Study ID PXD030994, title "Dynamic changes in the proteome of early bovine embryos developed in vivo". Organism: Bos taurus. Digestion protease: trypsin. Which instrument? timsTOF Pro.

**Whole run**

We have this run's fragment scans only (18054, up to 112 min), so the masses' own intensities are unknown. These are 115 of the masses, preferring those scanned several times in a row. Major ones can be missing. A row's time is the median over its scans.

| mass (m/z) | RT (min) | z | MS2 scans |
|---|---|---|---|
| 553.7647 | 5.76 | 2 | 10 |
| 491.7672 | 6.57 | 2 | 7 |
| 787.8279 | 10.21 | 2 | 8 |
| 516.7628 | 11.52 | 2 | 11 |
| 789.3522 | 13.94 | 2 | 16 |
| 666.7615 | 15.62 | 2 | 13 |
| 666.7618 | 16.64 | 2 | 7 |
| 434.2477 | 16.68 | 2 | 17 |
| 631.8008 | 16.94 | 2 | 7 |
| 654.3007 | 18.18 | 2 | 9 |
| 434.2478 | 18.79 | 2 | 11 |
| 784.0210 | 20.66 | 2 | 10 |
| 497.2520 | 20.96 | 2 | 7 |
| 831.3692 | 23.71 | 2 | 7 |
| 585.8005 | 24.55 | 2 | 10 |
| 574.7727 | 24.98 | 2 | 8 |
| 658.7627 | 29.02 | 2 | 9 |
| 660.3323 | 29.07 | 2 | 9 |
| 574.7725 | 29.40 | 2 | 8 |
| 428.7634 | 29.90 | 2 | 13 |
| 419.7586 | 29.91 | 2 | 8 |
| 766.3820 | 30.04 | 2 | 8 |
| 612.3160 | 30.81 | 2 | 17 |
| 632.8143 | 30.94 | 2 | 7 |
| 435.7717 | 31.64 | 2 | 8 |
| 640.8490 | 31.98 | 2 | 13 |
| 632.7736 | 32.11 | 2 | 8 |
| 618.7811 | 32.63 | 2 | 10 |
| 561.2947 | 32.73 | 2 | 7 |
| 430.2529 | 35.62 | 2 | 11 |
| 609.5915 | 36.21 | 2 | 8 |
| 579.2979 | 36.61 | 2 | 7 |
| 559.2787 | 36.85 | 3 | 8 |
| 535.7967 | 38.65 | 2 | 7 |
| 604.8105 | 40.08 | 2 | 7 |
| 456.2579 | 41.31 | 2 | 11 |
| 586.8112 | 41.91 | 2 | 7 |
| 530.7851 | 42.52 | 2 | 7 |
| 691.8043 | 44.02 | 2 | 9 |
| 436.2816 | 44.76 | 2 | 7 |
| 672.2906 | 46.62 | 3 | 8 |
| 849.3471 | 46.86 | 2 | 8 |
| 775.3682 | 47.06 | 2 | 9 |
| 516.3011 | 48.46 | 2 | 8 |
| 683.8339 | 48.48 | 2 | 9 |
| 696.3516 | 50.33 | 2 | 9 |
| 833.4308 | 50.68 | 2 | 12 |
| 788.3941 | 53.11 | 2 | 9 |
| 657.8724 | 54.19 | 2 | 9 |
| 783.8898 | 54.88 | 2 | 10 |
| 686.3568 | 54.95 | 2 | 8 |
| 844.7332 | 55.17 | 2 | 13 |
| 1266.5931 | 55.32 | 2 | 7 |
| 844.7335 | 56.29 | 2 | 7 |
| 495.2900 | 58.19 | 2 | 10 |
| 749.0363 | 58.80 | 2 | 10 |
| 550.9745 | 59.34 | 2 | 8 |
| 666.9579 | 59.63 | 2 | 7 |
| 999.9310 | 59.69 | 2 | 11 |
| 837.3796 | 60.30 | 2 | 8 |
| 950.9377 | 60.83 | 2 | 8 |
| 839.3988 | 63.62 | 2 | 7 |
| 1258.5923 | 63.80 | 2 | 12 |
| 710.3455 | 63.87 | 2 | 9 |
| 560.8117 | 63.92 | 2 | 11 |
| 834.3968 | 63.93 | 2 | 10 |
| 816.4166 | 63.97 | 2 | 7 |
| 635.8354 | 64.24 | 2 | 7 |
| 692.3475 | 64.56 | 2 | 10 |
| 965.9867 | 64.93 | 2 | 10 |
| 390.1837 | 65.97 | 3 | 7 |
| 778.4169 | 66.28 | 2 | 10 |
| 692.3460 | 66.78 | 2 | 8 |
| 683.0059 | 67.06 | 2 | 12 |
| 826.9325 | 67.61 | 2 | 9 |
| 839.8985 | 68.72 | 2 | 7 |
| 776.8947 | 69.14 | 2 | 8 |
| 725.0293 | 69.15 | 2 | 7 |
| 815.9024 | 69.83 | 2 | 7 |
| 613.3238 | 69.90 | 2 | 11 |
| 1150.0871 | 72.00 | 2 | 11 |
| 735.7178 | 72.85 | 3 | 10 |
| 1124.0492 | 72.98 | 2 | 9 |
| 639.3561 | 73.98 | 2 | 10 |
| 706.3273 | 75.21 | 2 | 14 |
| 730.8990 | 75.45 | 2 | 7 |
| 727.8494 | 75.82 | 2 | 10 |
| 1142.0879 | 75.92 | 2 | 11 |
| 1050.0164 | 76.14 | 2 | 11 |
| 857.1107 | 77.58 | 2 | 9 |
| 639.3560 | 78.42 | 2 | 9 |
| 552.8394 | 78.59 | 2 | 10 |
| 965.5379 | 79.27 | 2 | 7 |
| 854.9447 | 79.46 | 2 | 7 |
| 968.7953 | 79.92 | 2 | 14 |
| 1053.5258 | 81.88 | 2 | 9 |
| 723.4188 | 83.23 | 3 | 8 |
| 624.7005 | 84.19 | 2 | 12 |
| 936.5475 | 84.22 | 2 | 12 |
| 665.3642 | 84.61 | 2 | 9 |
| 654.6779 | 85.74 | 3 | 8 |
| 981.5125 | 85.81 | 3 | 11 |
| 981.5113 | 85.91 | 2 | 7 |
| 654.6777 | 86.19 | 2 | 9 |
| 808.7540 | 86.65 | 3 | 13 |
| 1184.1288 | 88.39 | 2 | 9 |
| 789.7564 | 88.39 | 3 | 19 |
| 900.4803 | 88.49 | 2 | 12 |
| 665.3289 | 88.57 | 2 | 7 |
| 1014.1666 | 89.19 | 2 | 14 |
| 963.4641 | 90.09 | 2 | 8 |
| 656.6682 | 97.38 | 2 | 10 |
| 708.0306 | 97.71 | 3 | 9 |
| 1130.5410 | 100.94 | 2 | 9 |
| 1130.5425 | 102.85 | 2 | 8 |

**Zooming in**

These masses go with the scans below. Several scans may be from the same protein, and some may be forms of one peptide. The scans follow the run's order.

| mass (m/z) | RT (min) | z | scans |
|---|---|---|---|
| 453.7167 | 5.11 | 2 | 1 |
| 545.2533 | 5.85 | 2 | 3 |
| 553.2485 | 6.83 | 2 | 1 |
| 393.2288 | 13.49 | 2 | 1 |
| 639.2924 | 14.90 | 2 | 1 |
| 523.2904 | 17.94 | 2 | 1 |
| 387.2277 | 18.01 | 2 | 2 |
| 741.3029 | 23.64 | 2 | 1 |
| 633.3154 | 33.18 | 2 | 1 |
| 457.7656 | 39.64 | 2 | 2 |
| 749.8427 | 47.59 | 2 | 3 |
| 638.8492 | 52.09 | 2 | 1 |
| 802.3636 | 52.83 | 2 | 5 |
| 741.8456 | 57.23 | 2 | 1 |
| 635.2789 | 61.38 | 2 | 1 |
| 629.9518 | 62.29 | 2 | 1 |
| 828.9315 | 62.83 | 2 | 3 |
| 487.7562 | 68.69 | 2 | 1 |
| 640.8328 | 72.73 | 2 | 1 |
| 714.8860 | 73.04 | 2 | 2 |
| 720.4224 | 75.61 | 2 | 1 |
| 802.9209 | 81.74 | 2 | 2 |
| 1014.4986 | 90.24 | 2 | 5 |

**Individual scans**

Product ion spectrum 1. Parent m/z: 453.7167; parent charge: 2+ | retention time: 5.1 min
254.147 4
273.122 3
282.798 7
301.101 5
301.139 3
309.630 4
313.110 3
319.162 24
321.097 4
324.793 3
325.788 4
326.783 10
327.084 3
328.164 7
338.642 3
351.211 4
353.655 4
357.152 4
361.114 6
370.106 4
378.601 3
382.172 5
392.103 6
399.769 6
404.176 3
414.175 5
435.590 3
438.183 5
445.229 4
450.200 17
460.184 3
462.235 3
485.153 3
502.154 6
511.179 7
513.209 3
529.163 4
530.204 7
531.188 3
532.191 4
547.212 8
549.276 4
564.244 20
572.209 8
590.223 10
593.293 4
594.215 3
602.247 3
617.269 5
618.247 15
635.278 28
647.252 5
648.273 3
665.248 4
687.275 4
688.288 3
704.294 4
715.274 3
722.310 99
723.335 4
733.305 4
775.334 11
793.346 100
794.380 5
Annotation:
mz,ion
254.147,b3-H2O
309.630,y6-NH3++
319.162,y3
361.114,int. NMD
450.200,y4
547.212,y5-NH3
564.244,y5
617.269,y6-H2O
618.247,y6-NH3
635.278,y6
704.294,y7-H2O
722.310,y7
775.334,y8-H2O
793.346,y8
Proposed sequence: IASANMDGK (prob. 0.99)
From: Low-density lipoprotein receptor-related protein 2 (LRP2, F1N6H1)

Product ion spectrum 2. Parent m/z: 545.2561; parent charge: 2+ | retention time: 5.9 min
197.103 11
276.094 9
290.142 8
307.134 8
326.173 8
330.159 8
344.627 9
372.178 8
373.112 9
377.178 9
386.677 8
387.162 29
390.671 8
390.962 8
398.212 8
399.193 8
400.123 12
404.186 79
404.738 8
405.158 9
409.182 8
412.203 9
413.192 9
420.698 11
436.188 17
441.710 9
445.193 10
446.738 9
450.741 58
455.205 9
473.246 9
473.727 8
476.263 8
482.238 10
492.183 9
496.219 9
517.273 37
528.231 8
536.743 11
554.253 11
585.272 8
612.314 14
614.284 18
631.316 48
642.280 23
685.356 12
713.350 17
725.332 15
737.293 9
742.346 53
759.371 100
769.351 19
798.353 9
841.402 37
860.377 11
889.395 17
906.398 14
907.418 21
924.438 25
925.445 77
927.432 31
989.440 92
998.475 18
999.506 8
Annotation:
mz,ion
290.142,y2
387.162,y3-NH3
404.186,y3
517.273,y4
536.743,p-NH3++
614.284,y5-NH3
631.316,y5
742.346,y6-NH3
759.371,y6
Proposed sequence: QAMQNLNDR (prob. 0.99)
From: Keratin 24 (KRT24, F1MFW9) (or a close relative)

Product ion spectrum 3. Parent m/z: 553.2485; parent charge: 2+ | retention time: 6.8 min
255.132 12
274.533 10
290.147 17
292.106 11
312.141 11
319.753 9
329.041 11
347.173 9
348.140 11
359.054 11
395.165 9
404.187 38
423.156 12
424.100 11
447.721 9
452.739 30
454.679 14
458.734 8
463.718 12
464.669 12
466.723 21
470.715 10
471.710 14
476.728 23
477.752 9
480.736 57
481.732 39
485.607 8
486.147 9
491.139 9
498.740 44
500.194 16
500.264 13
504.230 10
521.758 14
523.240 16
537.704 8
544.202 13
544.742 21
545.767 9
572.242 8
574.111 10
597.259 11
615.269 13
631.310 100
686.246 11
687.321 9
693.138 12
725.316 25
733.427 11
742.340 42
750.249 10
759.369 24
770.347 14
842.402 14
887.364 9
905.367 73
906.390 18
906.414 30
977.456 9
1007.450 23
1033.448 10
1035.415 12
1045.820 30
Compared with scan 2, this peptide measures about 15.98 Da heavier. Recurring here: scan 2's y2, y3, y5 and y6.
Annotation:
mz,ion
290.147,y2
404.187,y3
544.742,p-NH3++
631.310,y5
742.340,y6-NH3
759.369,y6
906.414,y7
977.456,y8
Proposed sequence: QAM[Oxidation]QNLNDR (prob. 0.90)
From: Keratin 24 (KRT24, F1MFW9) (or a close relative)

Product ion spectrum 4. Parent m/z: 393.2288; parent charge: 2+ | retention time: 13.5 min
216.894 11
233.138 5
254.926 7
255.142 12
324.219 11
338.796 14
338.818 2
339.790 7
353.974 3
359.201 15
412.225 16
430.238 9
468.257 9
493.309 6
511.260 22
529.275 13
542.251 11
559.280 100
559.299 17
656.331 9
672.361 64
Annotation:
mz,ion
255.142,y2-NH3
359.201,y3
412.225,y4-H2O
430.238,y4
542.251,y5-NH3
559.280,y5
672.361,y6
Proposed sequence: LLEASPR (prob. 0.99)
From: Protein FAM151A (FAM151A, F1N3E9)

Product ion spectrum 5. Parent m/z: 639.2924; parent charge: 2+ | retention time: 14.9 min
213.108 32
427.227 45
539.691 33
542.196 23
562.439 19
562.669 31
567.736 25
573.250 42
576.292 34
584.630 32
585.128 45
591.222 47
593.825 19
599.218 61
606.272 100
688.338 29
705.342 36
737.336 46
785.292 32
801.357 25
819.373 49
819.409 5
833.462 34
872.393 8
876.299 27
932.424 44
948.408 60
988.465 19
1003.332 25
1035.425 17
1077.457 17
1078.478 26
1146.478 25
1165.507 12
Annotation:
mz,ion
573.250,b5
606.272,y5
705.342,y6
801.357,y7-H2O
819.373,y7
948.408,y8
1077.457,y9
1146.478,y10-H2O
Proposed sequence: LSEENVTDNEK (prob. 0.99)
From: E3 SUMO-protein ligase RanBP2 (RANBP2, A0A3Q1LLS4)

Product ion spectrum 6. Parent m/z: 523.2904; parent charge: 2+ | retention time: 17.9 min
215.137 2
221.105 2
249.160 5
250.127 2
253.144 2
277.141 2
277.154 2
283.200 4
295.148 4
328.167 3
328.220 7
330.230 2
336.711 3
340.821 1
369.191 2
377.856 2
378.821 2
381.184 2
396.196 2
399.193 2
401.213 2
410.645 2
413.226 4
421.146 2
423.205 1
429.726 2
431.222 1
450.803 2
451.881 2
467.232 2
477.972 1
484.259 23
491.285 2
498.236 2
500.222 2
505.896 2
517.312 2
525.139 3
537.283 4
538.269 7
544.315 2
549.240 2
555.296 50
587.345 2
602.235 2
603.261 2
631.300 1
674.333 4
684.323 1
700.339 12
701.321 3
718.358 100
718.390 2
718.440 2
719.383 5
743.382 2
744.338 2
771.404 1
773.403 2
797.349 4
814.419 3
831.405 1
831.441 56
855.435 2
Annotation:
mz,ion
215.137,b2
249.160,int. LY-CO
277.154,int. LY
295.148,y2-NH3
328.220,b3
381.184,int. VGSH
491.285,b4
537.283,y5-H2O
538.269,y5-NH3
555.296,y5
718.358,y6
814.419,y7-NH3
831.441,y7
Proposed sequence: TLLYVGSHR (prob. 0.90)
From: E1A binding protein p400 (EP400, A0AAA9U053)

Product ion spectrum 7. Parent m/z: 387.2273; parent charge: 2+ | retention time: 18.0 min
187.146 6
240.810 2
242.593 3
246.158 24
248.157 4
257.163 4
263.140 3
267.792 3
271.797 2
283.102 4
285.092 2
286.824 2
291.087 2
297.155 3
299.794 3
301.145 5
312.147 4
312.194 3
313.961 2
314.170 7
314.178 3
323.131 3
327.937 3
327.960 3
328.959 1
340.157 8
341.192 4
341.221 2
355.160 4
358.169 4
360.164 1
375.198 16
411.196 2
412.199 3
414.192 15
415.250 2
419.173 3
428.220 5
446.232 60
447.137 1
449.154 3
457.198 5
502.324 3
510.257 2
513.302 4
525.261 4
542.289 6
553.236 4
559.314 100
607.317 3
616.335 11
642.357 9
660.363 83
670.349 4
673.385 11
Annotation:
mz,ion
187.146,a2
246.158,y2
314.170,int. LAE
358.169,y3-NH3
375.198,y3
428.220,y4-H2O
446.232,y4
542.289,y5-NH3
559.314,y5
642.357,y6-H2O
660.363,y6
Proposed sequence: LTLAEAR (prob. 0.99)
From: Hyaluronan and proteoglycan link protein 3 (HAPLN3, A5PK97)

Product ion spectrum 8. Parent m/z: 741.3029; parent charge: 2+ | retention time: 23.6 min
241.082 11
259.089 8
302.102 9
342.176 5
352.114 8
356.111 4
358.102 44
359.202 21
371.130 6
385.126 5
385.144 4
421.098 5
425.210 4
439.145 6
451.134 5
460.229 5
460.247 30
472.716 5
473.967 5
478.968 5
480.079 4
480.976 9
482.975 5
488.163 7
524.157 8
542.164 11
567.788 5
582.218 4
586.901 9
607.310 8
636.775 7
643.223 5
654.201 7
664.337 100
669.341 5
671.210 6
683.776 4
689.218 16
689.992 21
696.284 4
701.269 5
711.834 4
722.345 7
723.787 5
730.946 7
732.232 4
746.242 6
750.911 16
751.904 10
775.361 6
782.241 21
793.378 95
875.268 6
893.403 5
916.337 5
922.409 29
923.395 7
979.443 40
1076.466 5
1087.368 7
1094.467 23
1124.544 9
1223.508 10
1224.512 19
Annotation:
mz,ion
241.082,b2-H2O
259.089,b2
342.176,y3-NH3
359.202,y3
460.247,y4
542.164,b5-H2O
607.310,y5
664.337,y6
671.210,b6-H2O
689.218,b6
775.361,y7-H2O
793.378,y7
875.268,b8
922.409,y8
979.443,y9
1076.466,y10-H2O
1094.467,y10
1223.508,y11
Proposed sequence: EEEDGEEGFTSPR (prob. 0.99)
From: E3 ubiquitin-protein ligase UHRF1 (UHRF1, A7E320)

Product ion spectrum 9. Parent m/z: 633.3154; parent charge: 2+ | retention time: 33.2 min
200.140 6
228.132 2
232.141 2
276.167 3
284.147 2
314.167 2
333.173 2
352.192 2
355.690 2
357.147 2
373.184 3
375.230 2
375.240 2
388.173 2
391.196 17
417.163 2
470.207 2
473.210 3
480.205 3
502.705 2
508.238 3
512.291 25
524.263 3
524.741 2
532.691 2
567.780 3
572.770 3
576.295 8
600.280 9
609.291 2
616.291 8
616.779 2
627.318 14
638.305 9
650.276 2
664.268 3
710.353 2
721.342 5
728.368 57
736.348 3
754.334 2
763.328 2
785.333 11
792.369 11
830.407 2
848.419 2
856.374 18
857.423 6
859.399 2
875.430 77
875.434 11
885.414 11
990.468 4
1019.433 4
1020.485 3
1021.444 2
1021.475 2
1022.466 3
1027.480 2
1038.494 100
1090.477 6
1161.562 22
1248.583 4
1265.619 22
Annotation:
mz,ion
200.140,a2
228.132,b2
276.167,y2
314.167,y5++
373.184,b3-H2O
375.230,y3
391.196,b3
512.291,y4
567.780,y9-NH3++
576.295,y9++
627.318,y5
710.353,y6-H2O
728.368,y6
754.334,b6
857.423,y7-H2O
875.434,y7
990.468,b8
1020.485,y8-H2O
1021.475,y8-NH3
1038.494,y8
1265.619,p
Proposed sequence: NLYFTDHVTR (prob. 0.99)
From: Low-density lipoprotein receptor-related protein 2 (LRP2, F1N6H1)
Likely also present: SSAYAM[Oxidation]NYWR, charge 2, m/z 632.77; its peaks: b5 480.205, y3 524.263, y4 638.305, y5 785.333, y6 856.374, y7 1019.433, y8 1090.477

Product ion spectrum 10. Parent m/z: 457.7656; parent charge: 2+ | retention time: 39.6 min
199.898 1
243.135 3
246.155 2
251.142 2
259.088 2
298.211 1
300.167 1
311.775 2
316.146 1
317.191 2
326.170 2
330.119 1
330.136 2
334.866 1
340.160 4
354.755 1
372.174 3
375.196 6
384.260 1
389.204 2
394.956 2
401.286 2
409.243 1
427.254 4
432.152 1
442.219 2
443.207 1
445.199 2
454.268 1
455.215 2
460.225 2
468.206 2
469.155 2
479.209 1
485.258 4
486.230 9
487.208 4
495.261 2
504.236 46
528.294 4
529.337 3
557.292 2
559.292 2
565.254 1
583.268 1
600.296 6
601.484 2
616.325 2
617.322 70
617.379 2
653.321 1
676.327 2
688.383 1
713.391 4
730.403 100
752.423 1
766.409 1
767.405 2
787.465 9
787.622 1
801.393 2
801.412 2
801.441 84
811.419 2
Annotation:
mz,ion
246.155,y2
298.211,b3
372.174,int. LEE
375.196,y3
427.254,int. ALLE
485.258,int. LLEE
486.230,y4-H2O
487.208,y4-NH3
504.236,y4
600.296,y5-NH3
617.322,y5
730.403,y6
801.441,y7
Proposed sequence: IALLEEAR (prob. 0.99)
From: Ezrin (EZR, P31976)

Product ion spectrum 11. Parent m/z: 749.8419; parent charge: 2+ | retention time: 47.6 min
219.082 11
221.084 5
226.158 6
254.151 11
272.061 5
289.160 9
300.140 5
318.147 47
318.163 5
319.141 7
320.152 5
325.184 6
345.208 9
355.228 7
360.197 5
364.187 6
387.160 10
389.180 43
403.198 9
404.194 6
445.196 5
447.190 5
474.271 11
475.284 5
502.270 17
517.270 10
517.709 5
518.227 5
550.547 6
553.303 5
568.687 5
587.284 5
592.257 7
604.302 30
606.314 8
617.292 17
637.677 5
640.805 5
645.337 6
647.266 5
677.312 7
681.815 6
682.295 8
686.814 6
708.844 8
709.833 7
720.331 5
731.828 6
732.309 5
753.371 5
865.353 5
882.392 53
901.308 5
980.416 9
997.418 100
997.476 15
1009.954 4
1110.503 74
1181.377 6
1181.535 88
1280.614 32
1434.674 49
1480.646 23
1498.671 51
Annotation:
mz,ion
219.082,b2
254.151,b3-CH4SO
289.160,y2
300.140,b3-H2O
318.147,b3
325.184,b4-CH4SO
387.160,y3-NH3
389.180,b4
474.271,a5
502.270,b5
517.270,y4
604.302,y5
617.292,b6
640.805,y11++
882.392,y7
997.418,y8
1110.503,y9
1181.535,y10
1280.614,y11
1498.671,p
Proposed sequence: M[Oxidation]AVALDYDSIDNR (prob. 0.99)
From: Low-density lipoprotein receptor-related protein 2 (LRP2, F1N6H1)

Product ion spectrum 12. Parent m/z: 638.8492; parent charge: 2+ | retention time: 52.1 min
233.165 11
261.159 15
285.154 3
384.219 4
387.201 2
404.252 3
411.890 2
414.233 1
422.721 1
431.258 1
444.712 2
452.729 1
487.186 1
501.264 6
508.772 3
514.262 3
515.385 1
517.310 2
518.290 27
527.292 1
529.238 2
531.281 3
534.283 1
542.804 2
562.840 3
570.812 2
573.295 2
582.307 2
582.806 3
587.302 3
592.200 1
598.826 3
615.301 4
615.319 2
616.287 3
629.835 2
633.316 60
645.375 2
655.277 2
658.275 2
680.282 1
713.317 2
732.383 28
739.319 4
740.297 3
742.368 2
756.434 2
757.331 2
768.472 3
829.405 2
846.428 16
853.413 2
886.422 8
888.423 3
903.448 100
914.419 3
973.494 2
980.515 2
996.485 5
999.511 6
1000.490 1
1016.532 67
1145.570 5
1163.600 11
Annotation:
mz,ion
233.165,a2
261.159,b2
285.154,int. IGN
404.252,y4
431.258,b4
501.264,y5-NH3
508.772,y10++
518.290,y5
527.292,b5-H2O
573.295,y11-H2O++
582.307,y11++
582.806,y11++ isotope
615.301,y6-H2O
616.287,y6-NH3
629.835,p-H2O++
633.316,y6
732.383,y7
742.368,b7-NH3
829.405,y8-NH3
846.428,y8
886.422,y9-NH3
903.448,y9
999.511,y10-NH3
1016.532,y10
1163.600,y11
Proposed sequence: IFIGNVN[Deamidated]NSGLK (prob. 0.99)
From: Lactadherin (MFGE8, Q95114)

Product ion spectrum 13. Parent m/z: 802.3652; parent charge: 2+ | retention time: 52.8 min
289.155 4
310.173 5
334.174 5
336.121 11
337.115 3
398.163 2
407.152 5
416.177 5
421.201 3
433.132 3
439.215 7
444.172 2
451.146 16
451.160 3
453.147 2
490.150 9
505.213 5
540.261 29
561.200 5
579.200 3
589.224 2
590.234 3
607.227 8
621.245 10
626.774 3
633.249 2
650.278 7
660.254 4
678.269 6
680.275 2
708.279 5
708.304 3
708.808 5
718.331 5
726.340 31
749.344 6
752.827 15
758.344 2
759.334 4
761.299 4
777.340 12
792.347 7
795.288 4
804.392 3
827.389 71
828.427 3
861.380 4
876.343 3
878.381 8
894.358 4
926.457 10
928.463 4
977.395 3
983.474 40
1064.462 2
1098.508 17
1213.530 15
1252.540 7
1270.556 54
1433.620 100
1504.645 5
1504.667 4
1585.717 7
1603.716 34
Annotation:
mz,ion
310.173,y2
334.174,b3
407.152,int. AYGD
421.201,y3-H2O
439.215,y3
451.146,int. YGDD
540.261,y4
621.245,b6
626.774,y11-H2O++
650.278,a7
660.254,b7-H2O
678.269,b7
708.304,y12-H2O++
708.808,y12-NH3++
726.340,y5
749.344,a8
752.827,y13++
759.334,b8-H2O
777.340,b8
827.389,y6
878.381,b9
926.457,y7
983.474,y8
1064.462,b10
1098.508,y9
1213.530,y10
1252.540,y11-H2O
1270.556,y11
1433.620,y12
1504.667,y13
1603.716,p
Proposed sequence: VAYGDDGVTWTEYK (prob. 0.99)
From: Lactadherin (MFGE8, Q95114)

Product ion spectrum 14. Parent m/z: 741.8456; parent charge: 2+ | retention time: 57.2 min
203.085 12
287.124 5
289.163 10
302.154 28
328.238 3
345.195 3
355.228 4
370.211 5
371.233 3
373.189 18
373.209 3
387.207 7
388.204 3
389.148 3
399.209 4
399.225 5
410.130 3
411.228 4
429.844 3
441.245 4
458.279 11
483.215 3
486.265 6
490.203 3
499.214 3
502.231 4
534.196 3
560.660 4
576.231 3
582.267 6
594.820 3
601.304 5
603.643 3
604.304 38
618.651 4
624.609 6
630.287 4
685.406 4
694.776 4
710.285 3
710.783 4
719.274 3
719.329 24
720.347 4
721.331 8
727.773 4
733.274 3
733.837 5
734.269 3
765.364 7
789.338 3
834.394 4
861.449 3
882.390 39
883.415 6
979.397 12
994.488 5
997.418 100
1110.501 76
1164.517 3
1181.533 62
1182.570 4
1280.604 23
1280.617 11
Compared with scan 11, this peptide measures about 15.99 Da lighter. The peaks in common include scan 11's y2, y5, y7, y8, y9, y10 and y11. Moved by the same mass: that scan's b2 to 203.085, b3 to 302.154, b4 to 373.189, b6 to 601.304.
Annotation:
mz,ion
203.085,b2
289.163,y2
302.154,b3
345.195,a4
373.189,b4
399.225,int. VALD
490.203,y8-H2O++
499.214,y8++
582.267,y10-H2O++
601.304,b6
604.304,y5
719.329,y6
882.390,y7
979.397,y8-H2O
997.418,y8
1110.501,y9
1164.517,y10-NH3
1181.533,y10
1280.617,y11
Proposed sequence: MAVALDYDSIDNR (prob. 0.99)
From: Low-density lipoprotein receptor-related protein 2 (LRP2, F1N6H1)

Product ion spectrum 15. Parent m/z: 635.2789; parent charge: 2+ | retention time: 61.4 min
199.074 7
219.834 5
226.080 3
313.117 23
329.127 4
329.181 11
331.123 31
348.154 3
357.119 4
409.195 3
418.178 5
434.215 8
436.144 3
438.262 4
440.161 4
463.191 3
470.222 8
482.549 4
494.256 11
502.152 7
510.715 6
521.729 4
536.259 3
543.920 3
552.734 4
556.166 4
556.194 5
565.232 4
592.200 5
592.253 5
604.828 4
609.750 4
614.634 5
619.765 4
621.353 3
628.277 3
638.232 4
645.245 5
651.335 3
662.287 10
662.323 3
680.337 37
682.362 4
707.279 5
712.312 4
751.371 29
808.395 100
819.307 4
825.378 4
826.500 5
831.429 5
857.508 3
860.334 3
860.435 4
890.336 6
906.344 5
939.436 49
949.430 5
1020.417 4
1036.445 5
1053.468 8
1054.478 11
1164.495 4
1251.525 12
Annotation:
mz,ion
199.074,b2-H2O
313.117,b3-H2O
329.181,y3-H2O
331.123,b3
348.154,int. FEA
470.222,y8++
494.256,y4
502.152,b5-NH3
662.323,y5-H2O
680.337,y5
751.371,y6
808.395,y7
906.344,b8-NH3
939.436,y8
1036.445,y9-NH3
1053.468,y9
Proposed sequence: DTNMGAWFEAK (prob. 0.99)
From: E3 ubiquitin-protein ligase UHRF1 (UHRF1, A7E320)

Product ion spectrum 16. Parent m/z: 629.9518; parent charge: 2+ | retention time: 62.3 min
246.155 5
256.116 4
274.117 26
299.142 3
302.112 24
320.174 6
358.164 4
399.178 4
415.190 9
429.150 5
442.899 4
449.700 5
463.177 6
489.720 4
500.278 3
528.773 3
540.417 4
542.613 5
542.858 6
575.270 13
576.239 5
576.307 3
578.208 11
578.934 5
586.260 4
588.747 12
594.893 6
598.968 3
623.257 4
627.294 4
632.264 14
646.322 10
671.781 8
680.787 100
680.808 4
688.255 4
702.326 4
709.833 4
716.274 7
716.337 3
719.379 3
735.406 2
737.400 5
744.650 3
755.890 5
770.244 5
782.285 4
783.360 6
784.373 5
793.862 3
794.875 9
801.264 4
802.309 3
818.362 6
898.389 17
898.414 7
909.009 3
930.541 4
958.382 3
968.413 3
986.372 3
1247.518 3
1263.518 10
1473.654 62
Annotation: nothing assigned
Proposed sequence: not identified

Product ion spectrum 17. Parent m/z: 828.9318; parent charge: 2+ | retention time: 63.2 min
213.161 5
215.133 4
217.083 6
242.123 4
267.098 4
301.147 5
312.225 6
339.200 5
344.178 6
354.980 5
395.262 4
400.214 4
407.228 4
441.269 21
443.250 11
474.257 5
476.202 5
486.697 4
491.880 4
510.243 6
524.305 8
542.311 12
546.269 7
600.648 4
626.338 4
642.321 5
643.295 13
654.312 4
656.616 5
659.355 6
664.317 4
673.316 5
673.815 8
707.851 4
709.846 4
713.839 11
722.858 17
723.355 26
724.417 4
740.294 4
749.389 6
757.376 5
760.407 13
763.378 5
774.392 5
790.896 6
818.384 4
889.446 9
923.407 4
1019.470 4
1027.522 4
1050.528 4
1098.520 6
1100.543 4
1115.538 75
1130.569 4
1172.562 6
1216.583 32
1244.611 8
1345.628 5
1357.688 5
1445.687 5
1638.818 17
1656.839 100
Annotation:
mz,ion
213.161,b2
312.225,b3
344.178,int. ETL
441.269,b4
524.305,b5-H2O
542.311,b5
546.269,y4
642.321,y5-NH3
659.355,y5
664.317,y11-H2O++
673.316,y11++
673.815,y11++ isotope
713.839,y12-H2O++
722.858,y12++
723.355,y12++ isotope
760.407,y6
763.378,y13-H2O++
889.446,y7
1098.520,y9-NH3
1115.538,y9
1216.583,y10
1345.628,y11
1656.839,p
Proposed sequence: LVVETPEETLFSHR (prob. 0.99)
From: Hyaluronan and proteoglycan link protein 3 (HAPLN3, A5PK97)

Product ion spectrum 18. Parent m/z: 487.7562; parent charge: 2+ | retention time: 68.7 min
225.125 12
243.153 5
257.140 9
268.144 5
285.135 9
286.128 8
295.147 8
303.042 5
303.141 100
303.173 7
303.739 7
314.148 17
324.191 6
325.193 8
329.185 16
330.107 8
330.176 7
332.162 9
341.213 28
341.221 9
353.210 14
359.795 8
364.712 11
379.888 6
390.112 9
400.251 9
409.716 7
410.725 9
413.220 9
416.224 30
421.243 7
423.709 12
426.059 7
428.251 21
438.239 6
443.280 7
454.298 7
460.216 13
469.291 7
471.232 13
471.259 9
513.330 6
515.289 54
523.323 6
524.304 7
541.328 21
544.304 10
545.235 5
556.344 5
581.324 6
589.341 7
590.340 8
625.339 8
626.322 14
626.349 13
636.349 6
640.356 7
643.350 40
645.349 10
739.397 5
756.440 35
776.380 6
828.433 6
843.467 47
Annotation:
mz,ion
314.148,b3-H2O
332.162,b3
625.339,y5-H2O
626.322,y5-NH3
643.350,y5
739.397,y6-NH3
756.440,y6
843.467,y7
Proposed sequence: MSLKNEPR (prob. 0.90)
From: Phospholipase (PLD1, A0A3Q1LL74)

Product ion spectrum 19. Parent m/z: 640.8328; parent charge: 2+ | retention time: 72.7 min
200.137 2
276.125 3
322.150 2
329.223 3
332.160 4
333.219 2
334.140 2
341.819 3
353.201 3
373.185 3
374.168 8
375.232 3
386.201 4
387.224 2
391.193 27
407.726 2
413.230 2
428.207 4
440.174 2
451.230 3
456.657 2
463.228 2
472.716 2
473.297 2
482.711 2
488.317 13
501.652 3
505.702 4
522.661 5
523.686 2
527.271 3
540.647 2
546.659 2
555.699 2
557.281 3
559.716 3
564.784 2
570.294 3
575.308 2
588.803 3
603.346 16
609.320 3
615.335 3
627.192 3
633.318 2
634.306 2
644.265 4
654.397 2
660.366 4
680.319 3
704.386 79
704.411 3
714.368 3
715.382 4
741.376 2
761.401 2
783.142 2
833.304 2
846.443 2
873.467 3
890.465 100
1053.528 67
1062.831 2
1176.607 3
Annotation:
mz,ion
200.137,a2
373.185,b3-H2O
374.168,b3-NH3
375.232,y3
391.193,b3
463.228,int. LYW
488.317,y4
527.271,y8++
575.308,y9-NH3++
603.346,y5
704.386,y6
890.465,y7
1053.528,y8
Proposed sequence: NLYWTDISLR (prob. 0.99)
From: Low-density lipoprotein receptor-related protein 2 (LRP2, F1N6H1)

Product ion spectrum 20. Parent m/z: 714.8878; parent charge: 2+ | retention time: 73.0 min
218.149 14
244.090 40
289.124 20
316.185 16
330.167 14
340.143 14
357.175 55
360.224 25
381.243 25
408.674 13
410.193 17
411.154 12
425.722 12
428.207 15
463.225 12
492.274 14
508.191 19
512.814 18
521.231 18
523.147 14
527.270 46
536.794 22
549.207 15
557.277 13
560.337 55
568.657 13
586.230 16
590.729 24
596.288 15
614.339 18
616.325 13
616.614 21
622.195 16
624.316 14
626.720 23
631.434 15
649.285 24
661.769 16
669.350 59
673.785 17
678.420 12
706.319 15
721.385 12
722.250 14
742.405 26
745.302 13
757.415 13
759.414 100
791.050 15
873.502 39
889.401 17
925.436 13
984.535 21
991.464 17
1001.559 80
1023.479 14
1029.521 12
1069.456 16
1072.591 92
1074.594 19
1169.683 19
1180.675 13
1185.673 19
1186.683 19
Annotation:
mz,ion
218.149,y2
244.090,b2
316.185,y7++
340.143,b3-NH3
357.175,b3
360.224,y4
410.193,b4-H2O
428.207,b4
492.274,y10-H2O++
536.794,y11++
560.337,y6
614.339,y7-NH3
669.350,b6
742.405,y8-H2O
873.502,y9
984.535,y10-NH3
1001.559,y10
1072.591,y11
1185.673,y12
1186.683,y12 isotope
Proposed sequence: DQIAQLEASLAAAK (prob. 0.99)
From: Lamin-B1 (LMNB1, A0AAA9TNY2)

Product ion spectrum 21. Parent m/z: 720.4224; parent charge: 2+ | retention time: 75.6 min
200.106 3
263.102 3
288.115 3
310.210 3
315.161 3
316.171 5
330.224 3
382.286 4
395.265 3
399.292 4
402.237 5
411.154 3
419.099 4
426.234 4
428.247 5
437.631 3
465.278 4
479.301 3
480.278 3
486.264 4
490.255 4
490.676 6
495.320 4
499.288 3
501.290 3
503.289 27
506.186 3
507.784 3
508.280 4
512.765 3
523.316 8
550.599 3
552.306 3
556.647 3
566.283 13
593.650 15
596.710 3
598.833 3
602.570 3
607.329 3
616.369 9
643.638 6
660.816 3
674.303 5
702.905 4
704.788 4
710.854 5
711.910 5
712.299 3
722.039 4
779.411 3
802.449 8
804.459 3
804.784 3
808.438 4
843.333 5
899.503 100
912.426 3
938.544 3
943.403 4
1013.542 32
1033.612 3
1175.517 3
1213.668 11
Annotation:
mz,ion
310.210,b3-H2O
315.161,int. TVN
402.237,y3
428.247,int. LTVN
486.264,y4-NH3
503.289,y4
523.316,b5-H2O
607.329,y10++
616.369,y5
711.910,p-NH3++
802.449,y6
899.503,y7
1013.542,y8
1213.668,y10
Proposed sequence: LLTVNPWLTQVR (prob. 0.99)
From: Low-density lipoprotein receptor-related protein 2 (LRP2, F1N6H1)

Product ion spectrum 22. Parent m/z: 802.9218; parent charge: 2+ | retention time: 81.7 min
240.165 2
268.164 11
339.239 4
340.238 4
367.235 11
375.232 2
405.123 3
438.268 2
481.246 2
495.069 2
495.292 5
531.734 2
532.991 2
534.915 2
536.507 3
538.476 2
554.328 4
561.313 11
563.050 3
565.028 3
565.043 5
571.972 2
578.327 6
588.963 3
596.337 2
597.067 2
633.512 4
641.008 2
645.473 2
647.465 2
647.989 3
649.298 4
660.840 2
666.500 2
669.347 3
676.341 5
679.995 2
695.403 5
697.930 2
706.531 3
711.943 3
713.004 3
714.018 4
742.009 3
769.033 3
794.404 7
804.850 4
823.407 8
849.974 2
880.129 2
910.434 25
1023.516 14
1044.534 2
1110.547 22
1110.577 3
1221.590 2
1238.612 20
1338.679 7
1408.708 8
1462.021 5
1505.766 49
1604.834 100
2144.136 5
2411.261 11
Annotation:
mz,ion
268.164,b3
339.239,a4
367.235,b4
375.232,y3
495.292,b5
561.313,y4
596.337,int. PAVQSL
660.840,y11-NH3++
669.347,y11++
676.341,y5
695.403,b7
794.404,p-NH3++
823.407,y6
910.434,y7
1023.516,y8
1044.534,b10
1110.547,y9
1221.590,y10-NH3
1238.612,y10
1408.708,y12
1505.766,y13
1604.834,p
Proposed sequence: VPAVQSLSFDWISR (prob. 0.99)
From: Low-density lipoprotein receptor-related protein 2 (LRP2, F1N6H1)

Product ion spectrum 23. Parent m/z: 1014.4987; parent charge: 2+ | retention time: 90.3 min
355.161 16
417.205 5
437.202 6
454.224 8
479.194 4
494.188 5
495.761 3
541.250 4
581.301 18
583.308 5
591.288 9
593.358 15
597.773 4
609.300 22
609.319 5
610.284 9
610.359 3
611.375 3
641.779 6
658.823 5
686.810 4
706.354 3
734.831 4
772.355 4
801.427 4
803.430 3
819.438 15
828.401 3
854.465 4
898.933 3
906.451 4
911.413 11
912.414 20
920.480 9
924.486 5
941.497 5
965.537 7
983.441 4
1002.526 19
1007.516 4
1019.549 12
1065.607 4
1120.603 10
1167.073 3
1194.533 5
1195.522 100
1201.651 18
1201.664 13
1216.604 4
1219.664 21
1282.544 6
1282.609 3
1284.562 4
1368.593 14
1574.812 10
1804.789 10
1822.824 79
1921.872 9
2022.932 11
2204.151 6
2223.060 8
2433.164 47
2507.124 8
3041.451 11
Annotation: nothing assigned
Proposed sequence: unassigned

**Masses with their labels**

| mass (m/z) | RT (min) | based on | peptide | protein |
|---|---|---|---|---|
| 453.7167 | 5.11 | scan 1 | IASANMDGK | LRP2 |
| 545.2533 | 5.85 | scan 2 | QAMQNLNDR | KRT24 (or a close relative) |
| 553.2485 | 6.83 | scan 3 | QAM[Oxidation]QNLNDR | KRT24 (or a close relative) |
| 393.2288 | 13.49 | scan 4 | LLEASPR | FAM151A |
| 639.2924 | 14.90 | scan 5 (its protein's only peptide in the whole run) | LSEENVTDNEK | RANBP2 (rests on one peptide) |
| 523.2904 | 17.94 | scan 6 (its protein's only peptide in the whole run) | TLLYVGSHR | EP400 (rests on one peptide) |
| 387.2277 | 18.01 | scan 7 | LTLAEAR | HAPLN3 |
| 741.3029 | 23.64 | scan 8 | EEEDGEEGFTSPR | UHRF1 |
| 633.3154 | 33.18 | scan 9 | NLYFTDHVTR | LRP2 |
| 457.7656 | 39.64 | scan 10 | IALLEEAR | EZR |
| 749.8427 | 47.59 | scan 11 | M[Oxidation]AVALDYDSIDNR | LRP2 |
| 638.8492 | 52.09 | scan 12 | IFIGNVN[Deamidated]NSGLK | MFGE8 |
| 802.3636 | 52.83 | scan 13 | VAYGDDGVTWTEYK | MFGE8 |
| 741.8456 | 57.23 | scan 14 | MAVALDYDSIDNR | LRP2 |
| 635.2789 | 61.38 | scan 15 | DTNMGAWFEAK | UHRF1 |
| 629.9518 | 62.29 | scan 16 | unknown | - |
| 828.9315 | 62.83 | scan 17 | LVVETPEETLFSHR | HAPLN3 |
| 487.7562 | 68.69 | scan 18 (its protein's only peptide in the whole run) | MSLKNEPR | PLD1 (rests on one peptide) |
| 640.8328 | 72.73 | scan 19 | NLYWTDISLR | LRP2 |
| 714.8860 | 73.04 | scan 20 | DQIAQLEASLAAAK | LMNB1 |
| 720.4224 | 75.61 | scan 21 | LLTVNPWLTQVR | LRP2 |
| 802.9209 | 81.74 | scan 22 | VPAVQSLSFDWISR | LRP2 |
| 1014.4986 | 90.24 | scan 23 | unknown | - |

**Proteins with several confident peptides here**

- Scans 1, 9, 11, 14, 19, 21 and 22: 6 peptides of Low-density lipoprotein receptor-related protein 2 (LRP2, F1N6H1). These scans cover residues 784-797, 1522-1531, 1831-1840, 1897-1905, 2416-2428 and 4305-4316 of its 4649 residues.
- Scans 7 and 17: 2 peptides of Hyaluronan and proteoglycan link protein 3 (HAPLN3, A5PK97). These scans cover residues 49-62 and 277-283 of its 360 residues.
- Scans 8 and 15: 2 peptides of E3 ubiquitin-protein ligase UHRF1 (UHRF1, A7E320). These scans cover residues 151-161 and 635-647 of its 786 residues.
- Scans 12 and 13: 2 peptides of Lactadherin (MFGE8, Q95114). These scans cover residues 221-232 and 361-374 of its 427 residues.